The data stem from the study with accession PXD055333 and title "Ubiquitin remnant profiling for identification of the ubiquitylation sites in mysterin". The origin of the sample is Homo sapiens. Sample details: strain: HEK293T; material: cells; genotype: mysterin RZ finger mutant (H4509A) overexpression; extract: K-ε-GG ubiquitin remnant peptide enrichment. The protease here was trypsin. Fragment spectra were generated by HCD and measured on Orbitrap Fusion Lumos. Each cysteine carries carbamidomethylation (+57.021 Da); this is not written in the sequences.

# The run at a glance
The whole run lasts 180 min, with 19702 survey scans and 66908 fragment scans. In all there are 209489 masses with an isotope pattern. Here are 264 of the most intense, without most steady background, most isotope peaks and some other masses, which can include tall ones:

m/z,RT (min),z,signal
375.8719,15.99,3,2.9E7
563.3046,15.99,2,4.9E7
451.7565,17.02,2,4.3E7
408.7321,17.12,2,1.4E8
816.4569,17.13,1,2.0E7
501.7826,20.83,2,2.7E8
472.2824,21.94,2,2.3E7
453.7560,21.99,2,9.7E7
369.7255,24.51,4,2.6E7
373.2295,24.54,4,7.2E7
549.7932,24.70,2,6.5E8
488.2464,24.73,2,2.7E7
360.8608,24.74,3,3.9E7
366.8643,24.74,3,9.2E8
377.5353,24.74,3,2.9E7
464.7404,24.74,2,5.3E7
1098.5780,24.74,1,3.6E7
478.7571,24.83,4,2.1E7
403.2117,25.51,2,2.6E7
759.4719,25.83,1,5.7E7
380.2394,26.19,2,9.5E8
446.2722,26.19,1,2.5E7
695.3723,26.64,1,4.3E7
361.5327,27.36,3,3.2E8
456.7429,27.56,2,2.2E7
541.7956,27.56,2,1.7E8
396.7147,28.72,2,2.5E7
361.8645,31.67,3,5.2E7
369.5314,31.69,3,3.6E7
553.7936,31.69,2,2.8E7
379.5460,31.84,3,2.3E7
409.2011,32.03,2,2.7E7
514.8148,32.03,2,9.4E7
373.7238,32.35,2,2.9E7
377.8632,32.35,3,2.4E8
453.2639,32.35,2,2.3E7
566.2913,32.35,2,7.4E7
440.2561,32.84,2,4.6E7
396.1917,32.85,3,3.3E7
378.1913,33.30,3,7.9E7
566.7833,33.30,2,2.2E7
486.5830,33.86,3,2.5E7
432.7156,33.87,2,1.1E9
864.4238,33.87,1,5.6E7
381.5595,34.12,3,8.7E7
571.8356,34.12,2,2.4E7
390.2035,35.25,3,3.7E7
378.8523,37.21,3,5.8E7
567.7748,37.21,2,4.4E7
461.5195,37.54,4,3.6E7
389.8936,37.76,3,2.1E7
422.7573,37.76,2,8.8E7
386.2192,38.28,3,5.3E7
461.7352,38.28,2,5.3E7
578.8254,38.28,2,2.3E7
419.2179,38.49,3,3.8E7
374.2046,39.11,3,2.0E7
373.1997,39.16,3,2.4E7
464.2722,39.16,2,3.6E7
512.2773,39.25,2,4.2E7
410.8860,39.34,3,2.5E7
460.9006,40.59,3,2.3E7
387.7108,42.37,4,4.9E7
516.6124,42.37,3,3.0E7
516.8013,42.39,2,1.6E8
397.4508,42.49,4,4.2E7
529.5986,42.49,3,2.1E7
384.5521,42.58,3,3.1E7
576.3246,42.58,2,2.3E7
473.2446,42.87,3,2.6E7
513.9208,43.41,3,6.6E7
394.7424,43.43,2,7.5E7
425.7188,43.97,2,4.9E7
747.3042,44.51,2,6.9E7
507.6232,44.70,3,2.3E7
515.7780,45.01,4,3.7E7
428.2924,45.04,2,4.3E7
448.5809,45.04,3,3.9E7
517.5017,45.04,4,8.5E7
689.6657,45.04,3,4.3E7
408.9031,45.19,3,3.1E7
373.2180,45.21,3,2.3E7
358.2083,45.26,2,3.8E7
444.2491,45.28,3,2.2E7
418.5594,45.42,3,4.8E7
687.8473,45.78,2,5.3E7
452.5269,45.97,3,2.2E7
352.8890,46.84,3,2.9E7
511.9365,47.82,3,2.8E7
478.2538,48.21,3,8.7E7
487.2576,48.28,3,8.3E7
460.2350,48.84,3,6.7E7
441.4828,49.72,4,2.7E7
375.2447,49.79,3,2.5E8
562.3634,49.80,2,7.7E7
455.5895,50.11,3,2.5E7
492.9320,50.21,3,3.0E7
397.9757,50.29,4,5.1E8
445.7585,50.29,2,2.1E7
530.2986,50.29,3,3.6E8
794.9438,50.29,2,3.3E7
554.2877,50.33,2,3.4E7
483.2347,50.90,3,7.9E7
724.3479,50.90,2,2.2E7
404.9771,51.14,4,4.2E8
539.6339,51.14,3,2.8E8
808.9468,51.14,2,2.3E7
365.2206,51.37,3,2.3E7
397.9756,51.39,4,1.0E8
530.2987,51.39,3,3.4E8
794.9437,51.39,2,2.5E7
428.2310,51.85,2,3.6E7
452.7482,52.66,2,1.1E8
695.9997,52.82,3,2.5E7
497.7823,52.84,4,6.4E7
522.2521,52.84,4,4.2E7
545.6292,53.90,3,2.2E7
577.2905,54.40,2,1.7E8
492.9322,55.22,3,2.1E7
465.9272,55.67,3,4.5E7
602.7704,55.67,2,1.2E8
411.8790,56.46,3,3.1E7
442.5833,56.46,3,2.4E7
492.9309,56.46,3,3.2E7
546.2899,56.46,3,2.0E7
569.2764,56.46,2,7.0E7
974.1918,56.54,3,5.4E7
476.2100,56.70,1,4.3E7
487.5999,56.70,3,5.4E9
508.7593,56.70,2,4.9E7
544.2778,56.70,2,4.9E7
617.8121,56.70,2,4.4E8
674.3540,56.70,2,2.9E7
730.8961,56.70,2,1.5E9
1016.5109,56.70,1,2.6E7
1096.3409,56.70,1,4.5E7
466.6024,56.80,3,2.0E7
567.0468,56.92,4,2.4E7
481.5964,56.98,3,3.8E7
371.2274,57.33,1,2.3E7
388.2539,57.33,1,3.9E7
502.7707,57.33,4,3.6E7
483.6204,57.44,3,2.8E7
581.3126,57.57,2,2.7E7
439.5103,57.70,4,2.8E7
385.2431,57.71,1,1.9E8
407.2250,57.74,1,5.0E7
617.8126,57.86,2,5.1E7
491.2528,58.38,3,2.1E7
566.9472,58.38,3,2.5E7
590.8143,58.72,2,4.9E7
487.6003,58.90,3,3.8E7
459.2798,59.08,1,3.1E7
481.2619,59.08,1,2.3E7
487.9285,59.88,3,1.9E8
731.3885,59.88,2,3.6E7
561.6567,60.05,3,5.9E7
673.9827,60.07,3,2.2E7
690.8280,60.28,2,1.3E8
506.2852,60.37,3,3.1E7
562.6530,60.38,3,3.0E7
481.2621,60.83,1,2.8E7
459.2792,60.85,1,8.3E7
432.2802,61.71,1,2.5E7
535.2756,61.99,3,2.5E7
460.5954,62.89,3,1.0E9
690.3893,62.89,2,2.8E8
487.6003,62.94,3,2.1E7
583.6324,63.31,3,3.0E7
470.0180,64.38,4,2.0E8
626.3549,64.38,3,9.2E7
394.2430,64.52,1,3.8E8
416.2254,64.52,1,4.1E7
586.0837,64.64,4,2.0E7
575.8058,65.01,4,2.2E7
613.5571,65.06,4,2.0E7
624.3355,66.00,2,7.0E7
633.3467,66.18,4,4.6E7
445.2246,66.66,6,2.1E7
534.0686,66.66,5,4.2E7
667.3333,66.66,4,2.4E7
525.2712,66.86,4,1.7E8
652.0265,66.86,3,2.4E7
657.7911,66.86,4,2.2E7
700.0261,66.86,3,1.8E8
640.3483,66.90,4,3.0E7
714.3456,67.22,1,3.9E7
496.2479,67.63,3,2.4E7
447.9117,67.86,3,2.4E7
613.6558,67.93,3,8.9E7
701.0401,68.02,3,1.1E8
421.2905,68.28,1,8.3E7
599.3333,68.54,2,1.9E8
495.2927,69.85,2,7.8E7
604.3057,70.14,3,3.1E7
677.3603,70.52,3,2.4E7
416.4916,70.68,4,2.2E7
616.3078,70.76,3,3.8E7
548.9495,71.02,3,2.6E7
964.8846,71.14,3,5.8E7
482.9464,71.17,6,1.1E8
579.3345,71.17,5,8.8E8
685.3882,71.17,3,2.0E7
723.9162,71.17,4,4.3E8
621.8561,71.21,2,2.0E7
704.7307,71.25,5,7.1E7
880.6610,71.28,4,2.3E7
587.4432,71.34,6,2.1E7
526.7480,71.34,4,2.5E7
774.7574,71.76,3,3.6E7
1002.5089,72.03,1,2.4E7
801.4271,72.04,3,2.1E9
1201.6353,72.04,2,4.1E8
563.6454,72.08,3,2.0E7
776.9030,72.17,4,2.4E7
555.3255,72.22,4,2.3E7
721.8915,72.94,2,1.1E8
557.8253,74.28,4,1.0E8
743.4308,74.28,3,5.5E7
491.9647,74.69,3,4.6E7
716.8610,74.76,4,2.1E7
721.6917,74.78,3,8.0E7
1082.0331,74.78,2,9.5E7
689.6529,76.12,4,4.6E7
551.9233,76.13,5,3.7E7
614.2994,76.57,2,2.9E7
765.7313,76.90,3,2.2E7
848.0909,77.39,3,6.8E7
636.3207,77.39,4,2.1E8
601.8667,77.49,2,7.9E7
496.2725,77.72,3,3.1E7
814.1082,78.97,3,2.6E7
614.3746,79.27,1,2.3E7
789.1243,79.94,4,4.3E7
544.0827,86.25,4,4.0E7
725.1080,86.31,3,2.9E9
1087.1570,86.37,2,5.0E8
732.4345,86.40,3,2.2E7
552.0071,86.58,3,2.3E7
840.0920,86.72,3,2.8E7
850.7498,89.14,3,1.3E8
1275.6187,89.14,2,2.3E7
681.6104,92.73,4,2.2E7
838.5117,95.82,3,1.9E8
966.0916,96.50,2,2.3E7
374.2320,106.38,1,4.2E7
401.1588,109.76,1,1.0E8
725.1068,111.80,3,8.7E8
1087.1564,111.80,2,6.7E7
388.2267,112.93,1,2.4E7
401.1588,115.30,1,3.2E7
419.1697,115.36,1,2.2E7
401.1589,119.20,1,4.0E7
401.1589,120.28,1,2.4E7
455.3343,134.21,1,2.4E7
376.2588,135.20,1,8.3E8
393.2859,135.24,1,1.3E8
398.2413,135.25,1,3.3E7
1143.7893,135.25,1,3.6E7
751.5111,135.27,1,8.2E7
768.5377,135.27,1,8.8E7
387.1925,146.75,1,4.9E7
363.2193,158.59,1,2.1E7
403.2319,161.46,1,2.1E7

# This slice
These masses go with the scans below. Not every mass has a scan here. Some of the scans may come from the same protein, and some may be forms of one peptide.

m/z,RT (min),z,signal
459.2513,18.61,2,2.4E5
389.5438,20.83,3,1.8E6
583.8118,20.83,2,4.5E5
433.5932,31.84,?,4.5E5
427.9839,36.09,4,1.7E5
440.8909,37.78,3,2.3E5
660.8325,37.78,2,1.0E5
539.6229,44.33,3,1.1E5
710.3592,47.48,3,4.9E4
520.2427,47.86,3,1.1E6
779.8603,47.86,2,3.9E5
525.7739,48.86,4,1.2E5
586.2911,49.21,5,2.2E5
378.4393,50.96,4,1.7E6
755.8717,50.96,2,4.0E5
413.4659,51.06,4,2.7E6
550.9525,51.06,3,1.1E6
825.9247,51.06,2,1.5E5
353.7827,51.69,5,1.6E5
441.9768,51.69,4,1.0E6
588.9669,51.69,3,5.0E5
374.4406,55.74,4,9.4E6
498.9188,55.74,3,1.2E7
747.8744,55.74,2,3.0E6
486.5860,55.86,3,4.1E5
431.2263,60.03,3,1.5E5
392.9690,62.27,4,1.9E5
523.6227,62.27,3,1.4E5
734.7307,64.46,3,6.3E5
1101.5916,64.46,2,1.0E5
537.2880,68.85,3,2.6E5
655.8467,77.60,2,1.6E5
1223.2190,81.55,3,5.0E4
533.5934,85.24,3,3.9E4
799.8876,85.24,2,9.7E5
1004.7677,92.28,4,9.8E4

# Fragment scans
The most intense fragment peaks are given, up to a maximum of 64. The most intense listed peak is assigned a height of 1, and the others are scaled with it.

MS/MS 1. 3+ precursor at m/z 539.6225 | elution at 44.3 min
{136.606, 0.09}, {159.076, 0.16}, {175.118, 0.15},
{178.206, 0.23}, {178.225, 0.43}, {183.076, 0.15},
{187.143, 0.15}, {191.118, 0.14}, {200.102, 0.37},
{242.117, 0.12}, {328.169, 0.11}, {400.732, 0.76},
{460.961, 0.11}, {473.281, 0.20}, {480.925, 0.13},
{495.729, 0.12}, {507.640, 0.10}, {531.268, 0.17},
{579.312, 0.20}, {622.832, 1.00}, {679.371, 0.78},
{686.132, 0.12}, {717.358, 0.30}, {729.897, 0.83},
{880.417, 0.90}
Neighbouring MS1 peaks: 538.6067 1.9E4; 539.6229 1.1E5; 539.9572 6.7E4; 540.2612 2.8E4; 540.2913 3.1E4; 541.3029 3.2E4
Hits:
* SATLSK[+114.0429]DIRPVCR, very high, 99%
From: ATP-dependent RNA helicase DDX39A (DDX39A, O00148)
Fragment assignments:
622.832  y9 2+
729.897  y11 2+
679.371  y10 2+
400.732  y6 2+
579.312  y8 2+
531.268  y4
159.076  b2
175.118  y1
242.117  b3-H2O

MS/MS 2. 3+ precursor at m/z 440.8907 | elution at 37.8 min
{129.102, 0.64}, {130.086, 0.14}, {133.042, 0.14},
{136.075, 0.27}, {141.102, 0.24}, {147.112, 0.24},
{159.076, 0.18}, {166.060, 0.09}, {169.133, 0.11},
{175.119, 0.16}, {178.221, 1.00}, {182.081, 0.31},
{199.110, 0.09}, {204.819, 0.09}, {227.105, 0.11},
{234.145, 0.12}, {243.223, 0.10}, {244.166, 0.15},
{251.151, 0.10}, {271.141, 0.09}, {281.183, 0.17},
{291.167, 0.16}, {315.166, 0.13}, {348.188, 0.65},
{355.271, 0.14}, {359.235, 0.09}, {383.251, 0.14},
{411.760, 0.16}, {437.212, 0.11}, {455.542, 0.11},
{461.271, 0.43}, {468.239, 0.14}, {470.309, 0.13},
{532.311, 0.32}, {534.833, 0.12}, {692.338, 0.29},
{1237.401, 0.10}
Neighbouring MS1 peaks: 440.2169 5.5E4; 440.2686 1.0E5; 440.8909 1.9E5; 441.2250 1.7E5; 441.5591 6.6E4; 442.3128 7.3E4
Hits:
* TGEK[+114.0429]VCALGGSK, very high, 99%
From: WD repeat-containing protein 1 (WDR1, O75083)
Fragment assignments:
348.188  y4
129.102  y1-H2O
461.271  y5
532.311  y6
692.338  y7
147.112  y1
159.076  b2
291.167  y3
130.086  y1-NH3
133.042  imm. C(cam)
315.166  b5 2+
234.145  y2

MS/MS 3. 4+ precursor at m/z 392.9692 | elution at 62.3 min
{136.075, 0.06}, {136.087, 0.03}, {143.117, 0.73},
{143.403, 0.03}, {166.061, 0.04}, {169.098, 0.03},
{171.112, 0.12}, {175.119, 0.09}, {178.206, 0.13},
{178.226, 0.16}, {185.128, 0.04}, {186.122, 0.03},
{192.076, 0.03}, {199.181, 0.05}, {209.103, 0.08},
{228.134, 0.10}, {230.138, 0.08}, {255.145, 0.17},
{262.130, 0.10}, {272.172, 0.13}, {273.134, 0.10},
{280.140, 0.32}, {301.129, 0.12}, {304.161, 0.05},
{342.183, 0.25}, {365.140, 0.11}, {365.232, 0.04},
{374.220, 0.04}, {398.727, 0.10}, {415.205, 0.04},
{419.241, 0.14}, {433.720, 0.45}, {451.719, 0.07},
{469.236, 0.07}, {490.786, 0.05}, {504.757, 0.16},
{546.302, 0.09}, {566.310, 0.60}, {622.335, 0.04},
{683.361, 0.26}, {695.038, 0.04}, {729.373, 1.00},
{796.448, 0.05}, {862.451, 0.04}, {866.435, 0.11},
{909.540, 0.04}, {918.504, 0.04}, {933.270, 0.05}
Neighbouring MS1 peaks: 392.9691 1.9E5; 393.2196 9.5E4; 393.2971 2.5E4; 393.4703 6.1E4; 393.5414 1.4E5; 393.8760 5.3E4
Hits:
* LNVDFALIHK[+114.0429]ER, very high, 99%
From: Ribose-phosphate pyrophosphokinase 1 (PRPS1, P60891) (or a close relative)
Fragment assignments:
683.361  y4
342.183  y4 2+
398.727  y5 2+
228.134  b2
175.119  y1
546.302  y3
796.448  y5
490.786  y7 2+
304.161  y2
909.540  y6
Another precursor seems to contribute: GLAAHYFFPR/3 at m/z 393.54, with b2 171.112, y2 272.172, y3 419.241, y4 566.310, y5 729.373, y6 866.435

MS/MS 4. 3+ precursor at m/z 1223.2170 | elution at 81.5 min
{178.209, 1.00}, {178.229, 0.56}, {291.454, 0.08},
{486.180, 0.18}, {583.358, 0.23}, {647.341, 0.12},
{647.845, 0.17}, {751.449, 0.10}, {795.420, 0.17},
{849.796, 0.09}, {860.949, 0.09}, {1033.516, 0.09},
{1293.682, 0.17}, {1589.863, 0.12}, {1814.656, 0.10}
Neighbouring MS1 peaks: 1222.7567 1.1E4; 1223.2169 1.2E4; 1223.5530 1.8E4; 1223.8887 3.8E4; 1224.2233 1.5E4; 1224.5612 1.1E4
Hits:
* [+42.0106]-AEQDVENDLLDYDEEEEPQAPQESTPAPPK[+114.0429]K, low, 40%
* [+42.0106]-AEQDVENDLLDYDEEEEPQAPQESTPAPPKK[+114.0429], very low, 15%
From: ATP-dependent RNA helicase DDX39A (DDX39A, O00148), if the peptide is right
Fragment assignments for the leading candidate:
583.358  y4
486.180  b4
795.420  y14 2+
647.845  y11 2+ M+1
1293.682  y11
647.341  y11 2+
751.449  y6

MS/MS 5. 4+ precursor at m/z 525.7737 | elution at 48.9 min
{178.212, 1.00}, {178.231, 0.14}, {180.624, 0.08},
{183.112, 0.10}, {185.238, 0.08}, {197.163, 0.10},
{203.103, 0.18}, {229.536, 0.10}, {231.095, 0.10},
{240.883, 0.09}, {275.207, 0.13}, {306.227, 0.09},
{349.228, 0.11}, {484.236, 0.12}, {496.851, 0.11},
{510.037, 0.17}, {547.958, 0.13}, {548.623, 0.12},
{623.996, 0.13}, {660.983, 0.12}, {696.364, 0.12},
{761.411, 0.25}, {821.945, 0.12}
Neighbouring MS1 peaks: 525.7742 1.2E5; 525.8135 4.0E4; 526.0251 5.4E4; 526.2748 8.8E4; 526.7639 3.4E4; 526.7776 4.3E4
Hits:
* TEDIHLFQQQVK[+114.0429]EDKK, moderate, 80%
* TEDIHLFQQQVKEDK[+114.0429]K, very low, 5%
From: Uncharacterized protein C3orf38 (C3orf38, Q5JPI3)
Fragment assignments for the leading candidate:
761.411  y5
203.103  a2
623.996  y14 3+
275.207  y2
547.958  y12 3+
696.364  y10 2+
231.095  b2

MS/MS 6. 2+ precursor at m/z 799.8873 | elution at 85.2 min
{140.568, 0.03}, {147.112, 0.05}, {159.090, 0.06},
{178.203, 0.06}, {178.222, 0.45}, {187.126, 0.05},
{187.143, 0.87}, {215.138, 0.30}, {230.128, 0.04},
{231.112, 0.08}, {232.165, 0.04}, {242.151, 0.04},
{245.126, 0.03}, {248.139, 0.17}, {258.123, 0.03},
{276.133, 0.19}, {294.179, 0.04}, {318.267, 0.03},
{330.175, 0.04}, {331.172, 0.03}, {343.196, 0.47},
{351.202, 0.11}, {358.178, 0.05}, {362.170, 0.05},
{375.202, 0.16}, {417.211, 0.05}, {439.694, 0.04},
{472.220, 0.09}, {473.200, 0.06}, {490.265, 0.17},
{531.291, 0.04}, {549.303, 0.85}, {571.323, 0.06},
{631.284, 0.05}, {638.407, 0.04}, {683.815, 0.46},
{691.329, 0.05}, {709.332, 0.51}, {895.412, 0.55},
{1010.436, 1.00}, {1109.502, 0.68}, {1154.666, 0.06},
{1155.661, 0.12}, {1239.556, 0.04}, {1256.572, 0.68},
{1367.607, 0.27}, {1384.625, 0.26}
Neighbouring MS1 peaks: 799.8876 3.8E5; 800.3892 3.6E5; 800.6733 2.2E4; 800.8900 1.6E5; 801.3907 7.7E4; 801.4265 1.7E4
Hits:
* TIQFVDWCPTGFK, very high, 99%
From: Tubulin alpha-1A chain (TUBA1A, Q71U36) (or a close relative)
Fragment assignments:
1010.436  y8
187.143  a2
549.303  y5
1256.572  y10
1109.502  y9
895.412  y7
709.332  y6
343.196  b3
683.815  y11-H2O 2+
215.138  b2
1367.607  y11-NH3
1384.625  y11
276.133  internal QF
490.265  b4
248.139  internal QF-CO
375.202  internal QFV
351.202  y3
571.323  b5-H2O
159.090  imm. W
147.112  y1
362.170  internal FVD
531.291  y5-H2O
242.151  internal IQ
1239.556  y10-NH3
439.694  y7-NH3 2+
294.179  y2

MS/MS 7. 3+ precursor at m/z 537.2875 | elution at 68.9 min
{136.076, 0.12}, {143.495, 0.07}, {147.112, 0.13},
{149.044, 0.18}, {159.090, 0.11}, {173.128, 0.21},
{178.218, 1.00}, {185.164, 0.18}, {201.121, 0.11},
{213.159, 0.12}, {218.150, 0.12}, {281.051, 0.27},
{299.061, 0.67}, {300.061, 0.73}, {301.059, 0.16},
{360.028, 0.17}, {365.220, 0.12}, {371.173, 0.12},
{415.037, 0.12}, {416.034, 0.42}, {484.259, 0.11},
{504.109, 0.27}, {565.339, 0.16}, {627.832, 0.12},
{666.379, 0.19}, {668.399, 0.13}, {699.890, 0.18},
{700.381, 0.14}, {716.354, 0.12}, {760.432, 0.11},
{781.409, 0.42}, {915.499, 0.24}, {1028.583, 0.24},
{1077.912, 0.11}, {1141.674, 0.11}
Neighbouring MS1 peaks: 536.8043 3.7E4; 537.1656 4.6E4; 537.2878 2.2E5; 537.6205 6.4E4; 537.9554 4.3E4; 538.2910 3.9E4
Hits:
* GK[+114.0429]SLESLDTSLFAK, very high, 99%
From: Splicing factor 3A subunit 3 (SF3A3, Q12874)
Fragment assignments:
781.409  y7
666.379  y6
565.339  y5
147.112  y1
716.354  b6
365.220  y3
218.150  y2
201.121  y2-NH3

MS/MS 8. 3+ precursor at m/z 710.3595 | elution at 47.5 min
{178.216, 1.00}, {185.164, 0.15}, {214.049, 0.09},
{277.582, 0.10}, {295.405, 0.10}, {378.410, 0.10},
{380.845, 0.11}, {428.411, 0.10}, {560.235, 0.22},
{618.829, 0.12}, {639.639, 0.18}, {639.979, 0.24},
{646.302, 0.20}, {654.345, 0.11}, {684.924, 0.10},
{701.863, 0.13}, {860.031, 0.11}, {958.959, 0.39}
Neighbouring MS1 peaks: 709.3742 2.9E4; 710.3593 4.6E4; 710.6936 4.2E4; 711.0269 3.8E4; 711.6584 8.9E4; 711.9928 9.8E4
Hits:
* VLPGMHHPIQMK[+114.0429]PADSEK, low, 60%
From: CUGBP Elav-like family member 1 (CELF1, Q92879), if the peptide is right
Fragment assignments:
958.959  y16 2+
639.979  y16 3+ M+1
646.302  y6
639.639  y16 3+
185.164  a2

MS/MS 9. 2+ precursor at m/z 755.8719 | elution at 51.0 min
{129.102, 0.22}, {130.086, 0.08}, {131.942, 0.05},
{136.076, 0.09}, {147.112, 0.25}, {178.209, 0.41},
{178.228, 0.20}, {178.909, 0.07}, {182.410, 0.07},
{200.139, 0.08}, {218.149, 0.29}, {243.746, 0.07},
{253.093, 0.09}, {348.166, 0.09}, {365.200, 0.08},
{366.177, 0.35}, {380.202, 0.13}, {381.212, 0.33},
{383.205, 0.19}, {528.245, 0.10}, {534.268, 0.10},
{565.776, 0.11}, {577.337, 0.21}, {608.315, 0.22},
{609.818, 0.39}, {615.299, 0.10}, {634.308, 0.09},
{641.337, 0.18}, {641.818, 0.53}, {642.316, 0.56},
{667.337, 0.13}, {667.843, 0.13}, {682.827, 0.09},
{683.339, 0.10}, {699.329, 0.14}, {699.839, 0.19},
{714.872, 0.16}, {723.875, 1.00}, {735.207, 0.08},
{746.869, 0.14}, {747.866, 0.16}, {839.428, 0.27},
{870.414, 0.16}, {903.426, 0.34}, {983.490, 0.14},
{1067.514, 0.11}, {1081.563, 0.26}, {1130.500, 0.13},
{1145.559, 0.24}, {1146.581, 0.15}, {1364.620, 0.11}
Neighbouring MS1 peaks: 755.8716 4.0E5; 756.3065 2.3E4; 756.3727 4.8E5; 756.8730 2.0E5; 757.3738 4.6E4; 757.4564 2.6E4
Hits:
* LDHK[+114.0429]FDLM[+15.9949]YAK, very high, 99%
From: Tubulin alpha-1A chain (TUBA1A, Q71U36) (or a close relative)
Fragment assignments:
723.875  precursor-CH4SO 2+
642.316  y9 2+ M+1
641.818  y9 2+
609.818  y9-CH4SO 2+
366.177  b3
903.426  y7
381.212  y3
218.149  y2
839.428  y7-CH4SO
1081.563  y8-CH4SO
147.112  y1
1145.559  y8
608.315  b4
129.102  y1-H2O
577.337  y5-CH4SO
641.337  y5
870.414  b6
699.329  y10 2+
746.869  precursor-H2O 2+
983.490  b7
565.776  b8 2+
1364.620  b10
528.245  y4
348.166  b3-H2O
136.076  imm. Y
682.827  b10 2+
200.139  y2-H2O
130.086  y1-NH3

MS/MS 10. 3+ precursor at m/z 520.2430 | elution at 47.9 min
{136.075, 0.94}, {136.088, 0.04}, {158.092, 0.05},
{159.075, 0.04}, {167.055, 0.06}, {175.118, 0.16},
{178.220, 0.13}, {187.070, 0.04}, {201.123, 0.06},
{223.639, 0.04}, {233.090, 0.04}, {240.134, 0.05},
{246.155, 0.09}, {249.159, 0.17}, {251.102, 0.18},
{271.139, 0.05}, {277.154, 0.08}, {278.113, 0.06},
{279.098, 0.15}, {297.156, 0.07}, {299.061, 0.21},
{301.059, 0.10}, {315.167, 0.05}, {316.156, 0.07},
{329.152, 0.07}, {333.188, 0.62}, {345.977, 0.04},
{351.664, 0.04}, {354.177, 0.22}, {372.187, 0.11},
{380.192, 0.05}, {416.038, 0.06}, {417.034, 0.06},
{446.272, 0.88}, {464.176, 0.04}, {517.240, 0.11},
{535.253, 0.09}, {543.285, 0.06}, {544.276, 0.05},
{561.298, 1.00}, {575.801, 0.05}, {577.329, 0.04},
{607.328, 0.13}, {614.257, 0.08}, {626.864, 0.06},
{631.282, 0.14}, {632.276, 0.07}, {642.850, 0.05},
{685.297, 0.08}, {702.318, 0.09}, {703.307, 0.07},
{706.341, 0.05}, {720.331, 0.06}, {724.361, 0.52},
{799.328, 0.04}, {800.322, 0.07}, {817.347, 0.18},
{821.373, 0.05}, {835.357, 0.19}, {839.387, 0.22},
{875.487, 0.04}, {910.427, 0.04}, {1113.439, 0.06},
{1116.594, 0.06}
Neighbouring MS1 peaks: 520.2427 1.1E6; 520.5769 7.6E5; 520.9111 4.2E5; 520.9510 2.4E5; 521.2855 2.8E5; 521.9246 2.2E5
Hits:
* EK[+114.0429]YNADYDLSAR, very high, 99%
From: Metaxin-1 (MTX1, Q13505)
Fragment assignments:
561.298  y5
136.075  imm. Y
446.272  y4
333.188  y3
724.361  y6
839.387  y7
354.177  b2-H2O
835.357  b6
251.102  internal DY-CO
817.347  b6-H2O
175.118  y1
279.098  internal DY
631.282  b4-H2O
517.240  b3-H2O
372.187  b2
702.318  b5-H2O
246.155  y2
535.253  b3
703.307  b5-NH3
201.123  internal LS
278.113  internal YN
1113.439  b8
543.285  y5-H2O
720.331  b5
158.092  y1-NH3
821.373  y7-H2O
544.276  y5-NH3
187.070  internal AD
910.427  y8
223.639  y4 2+
351.664  b5-H2O 2+
464.176  internal YNAD
159.075  internal SA

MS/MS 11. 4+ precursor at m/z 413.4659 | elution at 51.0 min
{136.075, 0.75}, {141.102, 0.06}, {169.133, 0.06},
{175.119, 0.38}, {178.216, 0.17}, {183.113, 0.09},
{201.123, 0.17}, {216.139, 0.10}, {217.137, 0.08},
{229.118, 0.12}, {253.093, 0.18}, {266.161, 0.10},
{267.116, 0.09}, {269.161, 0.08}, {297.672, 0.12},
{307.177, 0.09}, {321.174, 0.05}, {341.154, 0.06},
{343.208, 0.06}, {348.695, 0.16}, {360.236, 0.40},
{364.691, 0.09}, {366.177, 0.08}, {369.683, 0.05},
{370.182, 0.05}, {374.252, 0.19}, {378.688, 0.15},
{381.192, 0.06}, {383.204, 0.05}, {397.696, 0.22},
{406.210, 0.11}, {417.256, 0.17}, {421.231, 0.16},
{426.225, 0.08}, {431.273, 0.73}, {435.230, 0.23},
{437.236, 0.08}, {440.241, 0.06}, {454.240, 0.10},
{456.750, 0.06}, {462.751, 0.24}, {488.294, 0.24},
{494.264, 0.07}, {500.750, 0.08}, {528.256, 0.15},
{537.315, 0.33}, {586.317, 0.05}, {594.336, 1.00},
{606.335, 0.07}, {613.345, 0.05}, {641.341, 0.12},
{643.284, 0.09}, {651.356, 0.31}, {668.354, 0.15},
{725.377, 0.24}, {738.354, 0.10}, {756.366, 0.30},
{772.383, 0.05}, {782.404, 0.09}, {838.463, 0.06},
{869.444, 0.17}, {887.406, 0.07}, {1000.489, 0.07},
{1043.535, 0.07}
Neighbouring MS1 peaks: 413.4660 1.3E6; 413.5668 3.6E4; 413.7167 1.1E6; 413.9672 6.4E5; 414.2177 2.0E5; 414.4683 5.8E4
Hits:
* LDHKFDLMYAK[+114.0429]R, very high, 99%
From: Tubulin alpha-1A chain (TUBA1A, Q71U36) (or a close relative)
Fragment assignments:
136.075  imm. Y
175.119  y1
651.356  y4
756.366  b6
488.294  y3
435.230  b7 2+
201.123  a2
869.444  b7
417.256  y2
528.256  internal DHKF
378.688  b6 2+
641.341  b5
229.118  b2
738.354  b6-H2O
782.404  y5
366.177  b3
500.750  b8 2+
426.225  b7-H2O 2+
1000.489  b8
321.174  b5 2+
369.683  b6-H2O 2+
613.345  a5

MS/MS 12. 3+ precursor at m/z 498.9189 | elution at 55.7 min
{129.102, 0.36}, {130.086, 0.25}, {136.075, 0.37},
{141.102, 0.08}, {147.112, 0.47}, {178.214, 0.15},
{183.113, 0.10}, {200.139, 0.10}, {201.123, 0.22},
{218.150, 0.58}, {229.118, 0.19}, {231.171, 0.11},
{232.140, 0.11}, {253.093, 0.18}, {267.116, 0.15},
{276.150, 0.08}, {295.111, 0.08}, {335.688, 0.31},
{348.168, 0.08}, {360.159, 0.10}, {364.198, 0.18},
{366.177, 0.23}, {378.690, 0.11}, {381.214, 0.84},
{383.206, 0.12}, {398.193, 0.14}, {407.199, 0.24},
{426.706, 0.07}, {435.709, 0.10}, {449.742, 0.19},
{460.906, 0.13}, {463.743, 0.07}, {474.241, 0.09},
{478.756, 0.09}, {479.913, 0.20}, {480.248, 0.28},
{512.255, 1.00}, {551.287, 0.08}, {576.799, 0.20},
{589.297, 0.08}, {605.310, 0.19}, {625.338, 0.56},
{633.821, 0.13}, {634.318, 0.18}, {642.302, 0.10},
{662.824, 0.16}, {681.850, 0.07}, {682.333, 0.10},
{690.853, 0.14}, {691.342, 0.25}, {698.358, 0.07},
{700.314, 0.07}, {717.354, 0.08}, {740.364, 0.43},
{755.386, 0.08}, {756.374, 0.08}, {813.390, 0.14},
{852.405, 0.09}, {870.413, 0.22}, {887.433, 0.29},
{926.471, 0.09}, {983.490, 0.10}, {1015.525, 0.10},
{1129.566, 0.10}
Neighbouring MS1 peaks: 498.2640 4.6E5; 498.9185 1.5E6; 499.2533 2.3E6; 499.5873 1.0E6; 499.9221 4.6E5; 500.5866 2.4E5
Relative to scan 9, this peptide measures about 15.99 Da lighter. Recurring here: scan 9's b3, b6, b7, y1, y2 and y3. Shifted by that mass, divided by the ion's charge: scan 9's y4 to 512.255, y5 to 625.338, y7 to 887.433, y8 to 1129.566, y9 2+ to 633.821.
Hits:
* LDHK[+114.0429]FDLMYAK, very high, 99%
From: Tubulin alpha-1A chain (TUBA1A, Q71U36) (or a close relative)
Fragment assignments:
512.255  y4
381.214  y3
218.150  y2
625.338  y5
147.112  y1
740.364  y6
136.075  imm. Y
129.102  y1-H2O
887.433  y7
130.086  y1-NH3
691.342  y10 2+
366.177  b3
870.413  b6
201.123  a2
229.118  b2
253.093  internal DH
634.318  y9 2+ M+1
267.116  internal MY-CO
633.821  y9 2+
435.709  b6 2+
682.333  y10-H2O 2+
983.490  b7
1129.566  y8
360.159  internal DLM
200.139  y2-H2O
642.302  internal DHK[+114.0429]F
852.405  b6-H2O
295.111  internal MY
348.168  b3-H2O
755.386  b5
426.706  b6-H2O 2+

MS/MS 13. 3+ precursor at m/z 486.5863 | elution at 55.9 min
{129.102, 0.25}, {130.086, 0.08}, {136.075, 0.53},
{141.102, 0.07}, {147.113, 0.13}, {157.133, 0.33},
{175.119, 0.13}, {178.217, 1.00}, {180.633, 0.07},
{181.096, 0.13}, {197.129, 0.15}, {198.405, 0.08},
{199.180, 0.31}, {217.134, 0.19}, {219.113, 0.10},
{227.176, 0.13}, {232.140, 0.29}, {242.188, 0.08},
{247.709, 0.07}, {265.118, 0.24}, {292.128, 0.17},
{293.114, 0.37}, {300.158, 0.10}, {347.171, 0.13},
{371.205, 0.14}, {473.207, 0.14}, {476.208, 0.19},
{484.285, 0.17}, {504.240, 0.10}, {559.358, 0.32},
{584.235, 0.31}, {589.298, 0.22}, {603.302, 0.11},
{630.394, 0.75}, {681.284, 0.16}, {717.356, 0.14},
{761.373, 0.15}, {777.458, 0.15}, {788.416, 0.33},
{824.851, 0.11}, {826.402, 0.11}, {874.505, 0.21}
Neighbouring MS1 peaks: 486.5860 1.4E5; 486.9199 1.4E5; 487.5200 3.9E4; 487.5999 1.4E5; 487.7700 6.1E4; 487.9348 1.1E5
Hits:
* YEYQPFAGK[+114.0429]IK, very high, 99%
From: WD repeat-containing protein 1 (WDR1, O75083)
Fragment assignments:
630.394  y5
136.075  imm. Y
293.114  b2
559.358  y4
584.235  b4
129.102  y1-H2O
265.118  a2
874.505  y7
484.285  internal AGK[+114.0429]I
681.284  b5
777.458  y6
371.205  internal AGK[+114.0429]
147.113  y1
242.188  y2-H2O
130.086  y1-NH3

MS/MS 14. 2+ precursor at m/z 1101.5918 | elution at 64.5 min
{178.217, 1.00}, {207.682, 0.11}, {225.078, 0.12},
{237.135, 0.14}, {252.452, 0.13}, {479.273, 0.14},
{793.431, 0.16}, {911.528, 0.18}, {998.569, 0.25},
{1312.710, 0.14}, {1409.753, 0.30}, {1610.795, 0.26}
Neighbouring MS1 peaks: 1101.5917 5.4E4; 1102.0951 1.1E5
Hits:
* VHK[+114.0429]ISNPWQSPSGTLPALR, high, 90%
From: Metaxin-1 (MTX1, Q13505)
Fragment assignments:
1409.753  y13
998.569  y10
911.528  y9
793.431  b6
1312.710  y12
479.273  b3
237.135  b2

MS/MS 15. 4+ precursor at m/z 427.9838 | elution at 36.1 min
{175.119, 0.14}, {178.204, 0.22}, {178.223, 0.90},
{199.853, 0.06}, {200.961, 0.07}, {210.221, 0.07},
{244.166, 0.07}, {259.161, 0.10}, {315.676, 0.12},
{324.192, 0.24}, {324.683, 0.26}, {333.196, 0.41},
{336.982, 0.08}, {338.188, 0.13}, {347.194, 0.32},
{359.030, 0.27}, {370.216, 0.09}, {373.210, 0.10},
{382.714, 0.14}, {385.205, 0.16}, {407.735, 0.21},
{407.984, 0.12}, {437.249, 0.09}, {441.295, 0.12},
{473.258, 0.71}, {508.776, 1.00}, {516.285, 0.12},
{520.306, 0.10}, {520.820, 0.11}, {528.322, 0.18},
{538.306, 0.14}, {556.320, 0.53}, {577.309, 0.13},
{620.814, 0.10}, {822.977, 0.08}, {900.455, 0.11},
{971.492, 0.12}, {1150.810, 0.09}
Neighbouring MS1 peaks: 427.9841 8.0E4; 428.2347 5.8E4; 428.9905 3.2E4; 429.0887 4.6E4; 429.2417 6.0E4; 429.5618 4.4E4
Hits:
* EGPPPVLASPAGHLPGGR, low, 60%
From: Artemin (ARTN, Q5T4W7), if the peptide is right
Fragment assignments:
347.194  y7 2+
175.119  y1
382.714  y8 2+
577.309  b6

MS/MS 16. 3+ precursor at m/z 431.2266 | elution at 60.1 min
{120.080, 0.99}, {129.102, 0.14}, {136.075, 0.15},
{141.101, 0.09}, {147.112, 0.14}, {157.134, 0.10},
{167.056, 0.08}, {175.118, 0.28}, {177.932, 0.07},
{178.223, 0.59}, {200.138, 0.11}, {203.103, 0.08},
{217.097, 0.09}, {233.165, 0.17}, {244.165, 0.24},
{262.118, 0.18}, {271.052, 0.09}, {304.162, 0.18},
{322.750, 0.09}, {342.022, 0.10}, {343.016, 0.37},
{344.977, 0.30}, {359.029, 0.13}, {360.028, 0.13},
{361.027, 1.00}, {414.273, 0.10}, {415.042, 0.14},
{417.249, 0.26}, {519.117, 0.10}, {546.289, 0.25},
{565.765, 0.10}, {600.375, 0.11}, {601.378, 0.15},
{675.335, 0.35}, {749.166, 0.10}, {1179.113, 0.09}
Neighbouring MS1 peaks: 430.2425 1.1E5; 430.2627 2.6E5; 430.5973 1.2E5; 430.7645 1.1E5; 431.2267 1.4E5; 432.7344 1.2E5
Hits:
* FNLK[+114.0429]EELER, very high, 99%
From: Ninein (NIN, Q8N4C6)
Fragment assignments:
120.080  imm. F
675.335  y5
175.118  y1
417.249  y3
546.289  y4
304.162  y2
262.118  b2

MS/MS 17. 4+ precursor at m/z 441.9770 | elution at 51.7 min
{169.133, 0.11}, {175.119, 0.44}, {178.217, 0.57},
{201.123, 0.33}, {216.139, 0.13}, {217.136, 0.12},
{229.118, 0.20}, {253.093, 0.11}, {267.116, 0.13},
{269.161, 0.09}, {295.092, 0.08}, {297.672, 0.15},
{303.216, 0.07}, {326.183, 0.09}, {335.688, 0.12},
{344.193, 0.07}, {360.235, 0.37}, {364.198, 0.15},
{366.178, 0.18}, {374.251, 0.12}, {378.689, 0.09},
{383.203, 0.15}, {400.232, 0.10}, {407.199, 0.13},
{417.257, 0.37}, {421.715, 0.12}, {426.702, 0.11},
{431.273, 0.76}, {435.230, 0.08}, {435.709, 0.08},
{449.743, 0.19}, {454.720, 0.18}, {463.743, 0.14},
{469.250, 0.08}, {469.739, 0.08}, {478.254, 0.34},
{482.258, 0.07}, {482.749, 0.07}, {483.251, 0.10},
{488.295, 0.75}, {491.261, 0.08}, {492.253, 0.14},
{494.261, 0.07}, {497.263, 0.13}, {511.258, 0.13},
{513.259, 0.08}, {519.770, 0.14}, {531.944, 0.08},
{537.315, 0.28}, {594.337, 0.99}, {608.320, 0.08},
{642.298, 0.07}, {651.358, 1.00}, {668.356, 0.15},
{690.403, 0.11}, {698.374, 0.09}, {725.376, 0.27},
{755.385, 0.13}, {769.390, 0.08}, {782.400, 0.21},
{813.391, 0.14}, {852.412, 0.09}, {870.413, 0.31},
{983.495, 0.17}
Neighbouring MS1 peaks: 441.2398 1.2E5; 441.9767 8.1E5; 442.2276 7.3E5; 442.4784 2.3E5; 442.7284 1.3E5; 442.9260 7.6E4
Relative to scan 11, the neutral mass is about 114.04 Da heavier. Shared peaks include that scan's b2, b3, y1, y2, y3, y4 and y5. Shifted by that mass, divided by the ion's charge: that scan's b5 to 755.385, b6 to 870.413, b6 2+ to 435.709, b7 to 983.495, b7 2+ to 492.253.
Hits:
* LDHK[+114.0429]FDLMYAK[+114.0429]R, high, 90%
From: Tubulin alpha-1A chain (TUBA1A, Q71U36) (or a close relative)
Fragment assignments:
651.358  y4
488.295  y3
175.119  y1
417.257  y2
201.123  a2
870.413  b6
782.400  y5
229.118  b2
366.178  b3
983.495  b7
492.253  b7 2+
755.385  b5
426.702  b6-H2O 2+
400.232  y2-NH3
483.251  b7-H2O 2+
326.183  y4 2+
608.320  b4
435.709  b6 2+
642.298  internal DHK[+114.0429]F

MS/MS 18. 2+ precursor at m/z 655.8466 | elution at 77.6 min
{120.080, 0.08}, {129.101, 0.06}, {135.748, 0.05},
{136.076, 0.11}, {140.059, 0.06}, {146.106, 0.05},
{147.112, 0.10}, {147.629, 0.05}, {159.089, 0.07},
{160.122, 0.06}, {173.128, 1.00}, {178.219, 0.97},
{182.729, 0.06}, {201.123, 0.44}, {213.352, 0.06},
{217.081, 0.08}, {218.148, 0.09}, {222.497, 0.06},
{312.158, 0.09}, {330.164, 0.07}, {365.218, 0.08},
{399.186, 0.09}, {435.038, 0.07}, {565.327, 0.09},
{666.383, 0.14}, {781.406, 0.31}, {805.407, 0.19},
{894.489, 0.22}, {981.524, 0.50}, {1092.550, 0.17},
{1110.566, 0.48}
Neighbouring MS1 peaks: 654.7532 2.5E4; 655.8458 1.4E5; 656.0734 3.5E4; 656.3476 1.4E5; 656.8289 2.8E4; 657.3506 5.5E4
Relative to scan 7, the neutral mass is about 299.16 Da lighter. The peaks in common include scan 7's y1, y2, y3, y5, y6 and y7.
Hits:
* SLESLDTSLFAK, very high, 99%
From: Splicing factor 3A subunit 3 (SF3A3, Q12874)
Fragment assignments:
173.128  a2
981.524  y9
1110.566  y10
201.123  b2
781.406  y7
894.489  y8
1092.550  y10-H2O
666.383  y6
147.112  y1
312.158  b3-H2O
399.186  b4-H2O
218.148  y2
565.327  y5
365.218  y3
120.080  imm. F
217.081  internal ES
330.164  b3
129.101  y1-H2O

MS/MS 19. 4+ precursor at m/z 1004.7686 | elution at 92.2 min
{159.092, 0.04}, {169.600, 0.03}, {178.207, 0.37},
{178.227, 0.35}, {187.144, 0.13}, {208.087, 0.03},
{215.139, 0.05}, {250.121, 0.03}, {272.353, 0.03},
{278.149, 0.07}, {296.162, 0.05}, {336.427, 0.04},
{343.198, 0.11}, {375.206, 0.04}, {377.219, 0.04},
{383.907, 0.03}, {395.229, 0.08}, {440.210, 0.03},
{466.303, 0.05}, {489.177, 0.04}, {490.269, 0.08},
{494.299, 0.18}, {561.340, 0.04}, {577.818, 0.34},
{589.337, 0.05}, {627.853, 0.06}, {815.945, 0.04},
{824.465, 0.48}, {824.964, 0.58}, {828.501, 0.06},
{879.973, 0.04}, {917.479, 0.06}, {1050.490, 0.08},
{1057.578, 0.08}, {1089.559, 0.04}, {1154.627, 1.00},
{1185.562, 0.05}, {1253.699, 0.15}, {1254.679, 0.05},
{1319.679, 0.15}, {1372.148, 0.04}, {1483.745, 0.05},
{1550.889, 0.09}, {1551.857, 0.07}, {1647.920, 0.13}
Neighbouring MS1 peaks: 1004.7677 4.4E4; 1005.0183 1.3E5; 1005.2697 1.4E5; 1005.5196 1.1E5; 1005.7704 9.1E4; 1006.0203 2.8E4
Hits:
* TIQFVDWCPTGFK[+114.0429]VGINYQPPTVVPGGDLAK[+114.0429]VQR, very low, 25%
From: Tubulin alpha-1A chain (TUBA1A, Q71U36) (or a close relative), if the peptide is right
Fragment assignments:
1154.627  y10
824.964  y15 2+ M+1
824.465  y15 2+
577.818  y10 2+
494.299  internal PPTVV
1253.699  y11
187.144  a2
1647.920  y15
343.198  b3
395.229  internal PPTV
1057.578  y9
490.269  b4
278.149  internal PPT-H2O
828.501  y6
215.139  b2
296.162  internal PPT
589.337  b5
561.340  a5
375.206  internal QFV
879.973  y16-NH3 2+
159.092  imm. W
815.945  y15-NH3 2+

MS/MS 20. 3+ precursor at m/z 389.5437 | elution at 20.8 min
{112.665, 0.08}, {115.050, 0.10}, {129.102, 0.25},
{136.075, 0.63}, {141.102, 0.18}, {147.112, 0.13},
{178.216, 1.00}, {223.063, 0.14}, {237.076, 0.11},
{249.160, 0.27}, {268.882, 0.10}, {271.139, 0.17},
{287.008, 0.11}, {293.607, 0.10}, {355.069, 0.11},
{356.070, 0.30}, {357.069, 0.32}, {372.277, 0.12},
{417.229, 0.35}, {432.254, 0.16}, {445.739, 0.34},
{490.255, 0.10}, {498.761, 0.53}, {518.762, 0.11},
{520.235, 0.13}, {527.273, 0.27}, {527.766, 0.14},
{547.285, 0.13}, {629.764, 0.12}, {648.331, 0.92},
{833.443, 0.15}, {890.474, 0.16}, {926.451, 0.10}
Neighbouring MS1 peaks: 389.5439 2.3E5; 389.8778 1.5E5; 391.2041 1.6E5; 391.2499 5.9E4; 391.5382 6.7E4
Hits:
* IYK[+114.0429]TDREK, very high, 99%
From: Ubiquitin-conjugating enzyme E2 D2 (UBE2D2, P62837)
Fragment assignments:
648.331  y5
136.075  imm. Y
445.739  y6 2+
249.160  a2
527.273  y7 2+
129.102  y1-H2O
890.474  y6
432.254  y3
547.285  y4
147.112  y1
518.762  y7-NH3 2+

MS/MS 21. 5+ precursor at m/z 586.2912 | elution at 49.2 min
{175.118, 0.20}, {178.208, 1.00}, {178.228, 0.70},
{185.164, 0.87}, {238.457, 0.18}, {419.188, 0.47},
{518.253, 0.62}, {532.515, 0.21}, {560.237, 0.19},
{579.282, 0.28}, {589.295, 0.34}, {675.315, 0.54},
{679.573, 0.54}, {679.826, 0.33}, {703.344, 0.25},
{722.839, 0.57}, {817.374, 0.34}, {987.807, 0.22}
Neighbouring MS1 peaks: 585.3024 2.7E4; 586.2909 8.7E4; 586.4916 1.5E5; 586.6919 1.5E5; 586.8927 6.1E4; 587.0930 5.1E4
Hits:
* VLPGMHHPIQMK[+114.0429]PADSEKNNAVEDR, moderate, 75%
* VLPGMHHPIQMKPADSEK[+114.0429]NNAVEDR, very low, 15%
From: CUGBP Elav-like family member 1 (CELF1, Q92879)
Fragment assignments for the leading candidate:
185.164  a2
518.253  y4
722.839  y13 2+
419.188  y3
589.295  y5
817.374  y7
703.344  y6
175.118  y1
560.237  internal PGMHH

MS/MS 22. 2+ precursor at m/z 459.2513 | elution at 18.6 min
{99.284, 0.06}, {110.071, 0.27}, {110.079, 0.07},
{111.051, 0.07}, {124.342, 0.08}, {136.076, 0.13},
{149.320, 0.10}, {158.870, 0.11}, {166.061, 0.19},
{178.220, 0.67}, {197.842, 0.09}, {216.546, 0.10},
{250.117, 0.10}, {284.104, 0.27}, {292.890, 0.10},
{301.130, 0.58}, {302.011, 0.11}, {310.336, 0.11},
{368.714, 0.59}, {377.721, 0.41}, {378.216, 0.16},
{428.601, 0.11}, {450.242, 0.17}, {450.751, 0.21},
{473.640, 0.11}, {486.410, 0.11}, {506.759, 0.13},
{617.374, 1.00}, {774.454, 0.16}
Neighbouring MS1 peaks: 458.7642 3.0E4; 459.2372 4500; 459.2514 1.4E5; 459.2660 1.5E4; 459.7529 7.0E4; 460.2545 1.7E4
Hits:
* GPK[+114.0429]AFQR, low, 60%
From: Splicing factor 3A subunit 3 (SF3A3, Q12874), if the peptide is right
Fragment assignments:
450.242  y3

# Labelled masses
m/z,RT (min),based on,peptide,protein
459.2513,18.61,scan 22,GPK[+114.0429]AFQR (uncertain),"SF3A3, if the peptide is right"
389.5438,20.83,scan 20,IYK[+114.0429]TDREK,UBE2D2
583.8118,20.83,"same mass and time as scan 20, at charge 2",IYK[+114.0429]TDREK,UBE2D2
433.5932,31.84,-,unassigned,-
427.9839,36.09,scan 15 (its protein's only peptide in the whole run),EGPPPVLASPAGHLPGGR (uncertain),"ARTN, if the peptide is right (rests on one peptide)"
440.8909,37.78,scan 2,TGEK[+114.0429]VCALGGSK,WDR1
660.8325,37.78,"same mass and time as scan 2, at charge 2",TGEK[+114.0429]VCALGGSK,WDR1
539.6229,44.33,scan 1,SATLSK[+114.0429]DIRPVCR,DDX39A
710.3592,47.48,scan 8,VLPGMHHPIQMK[+114.0429]PADSEK (uncertain),"CELF1, if the peptide is right"
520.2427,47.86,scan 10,EK[+114.0429]YNADYDLSAR,MTX1
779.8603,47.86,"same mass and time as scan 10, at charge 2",EK[+114.0429]YNADYDLSAR,MTX1
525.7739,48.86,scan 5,TEDIHLFQQQVK[+114.0429]EDKK (site uncertain),C3orf38
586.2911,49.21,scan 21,VLPGMHHPIQMK[+114.0429]PADSEKNNAVEDR (site uncertain),CELF1
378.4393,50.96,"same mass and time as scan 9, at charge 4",LDHK[+114.0429]FDLM[+15.9949]YAK,TUBA1A (or a close relative)
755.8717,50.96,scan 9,LDHK[+114.0429]FDLM[+15.9949]YAK,TUBA1A (or a close relative)
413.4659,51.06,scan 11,LDHKFDLMYAK[+114.0429]R,TUBA1A (or a close relative)
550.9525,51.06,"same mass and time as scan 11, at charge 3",LDHKFDLMYAK[+114.0429]R,TUBA1A (or a close relative)
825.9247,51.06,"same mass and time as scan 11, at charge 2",LDHKFDLMYAK[+114.0429]R,TUBA1A (or a close relative)
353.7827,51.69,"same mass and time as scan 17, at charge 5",LDHK[+114.0429]FDLMYAK[+114.0429]R,TUBA1A (or a close relative)
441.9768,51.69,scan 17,LDHK[+114.0429]FDLMYAK[+114.0429]R,TUBA1A (or a close relative)
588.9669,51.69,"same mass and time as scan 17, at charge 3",LDHK[+114.0429]FDLMYAK[+114.0429]R,TUBA1A (or a close relative)
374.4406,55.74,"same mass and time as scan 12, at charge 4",LDHK[+114.0429]FDLMYAK,TUBA1A (or a close relative)
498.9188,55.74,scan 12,LDHK[+114.0429]FDLMYAK,TUBA1A (or a close relative)
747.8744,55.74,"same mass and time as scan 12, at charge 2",LDHK[+114.0429]FDLMYAK,TUBA1A (or a close relative)
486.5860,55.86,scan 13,YEYQPFAGK[+114.0429]IK,WDR1
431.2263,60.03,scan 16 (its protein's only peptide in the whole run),FNLK[+114.0429]EELER,NIN (rests on one peptide)
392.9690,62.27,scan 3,LNVDFALIHK[+114.0429]ER,PRPS1 (or a close relative)
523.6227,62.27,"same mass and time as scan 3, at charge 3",LNVDFALIHK[+114.0429]ER,PRPS1 (or a close relative)
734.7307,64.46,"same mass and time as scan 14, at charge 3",VHK[+114.0429]ISNPWQSPSGTLPALR,MTX1
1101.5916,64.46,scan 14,VHK[+114.0429]ISNPWQSPSGTLPALR,MTX1
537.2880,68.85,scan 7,GK[+114.0429]SLESLDTSLFAK,SF3A3
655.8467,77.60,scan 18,SLESLDTSLFAK,SF3A3
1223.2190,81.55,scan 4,[+42.0106]-AEQDVENDLLDYDEEEEPQAPQESTPAPPK[+114.0429]K (only a guess),"DDX39A, if the peptide is right"
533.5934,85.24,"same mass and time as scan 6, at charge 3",TIQFVDWCPTGFK,TUBA1A (or a close relative)
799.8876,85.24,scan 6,TIQFVDWCPTGFK,TUBA1A (or a close relative)
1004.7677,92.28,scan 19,TIQFVDWCPTGFK[+114.0429]VGINYQPPTVVPGGDLAK[+114.0429]VQR (only a guess),"TUBA1A (or a close relative), if the peptide is right"

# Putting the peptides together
- Scans 2 and 13: 2 peptides of WD repeat-containing protein 1 (WDR1, O75083). These scans cover residues 96-106 and 220-231 of its 606 residues.
- Scans 6, 9, 11, 12 and 17: 3 peptides of Tubulin alpha-1A chain (TUBA1A, Q71U36). These scans cover residues 340-352 and 391-402 of its 451 residues. Each could also come from a close relative. Scan 19 may belong here too.
- Scans 7 and 18: 2 peptides of Splicing factor 3A subunit 3 (SF3A3, Q12874). These scans cover residues 290-303 of its 501 residues. Scan 22 may belong here too.
- Scans 10 and 14: 2 peptides of Metaxin-1 (MTX1, Q13505). These scans cover residues 188-206 and 226-237 of its 466 residues.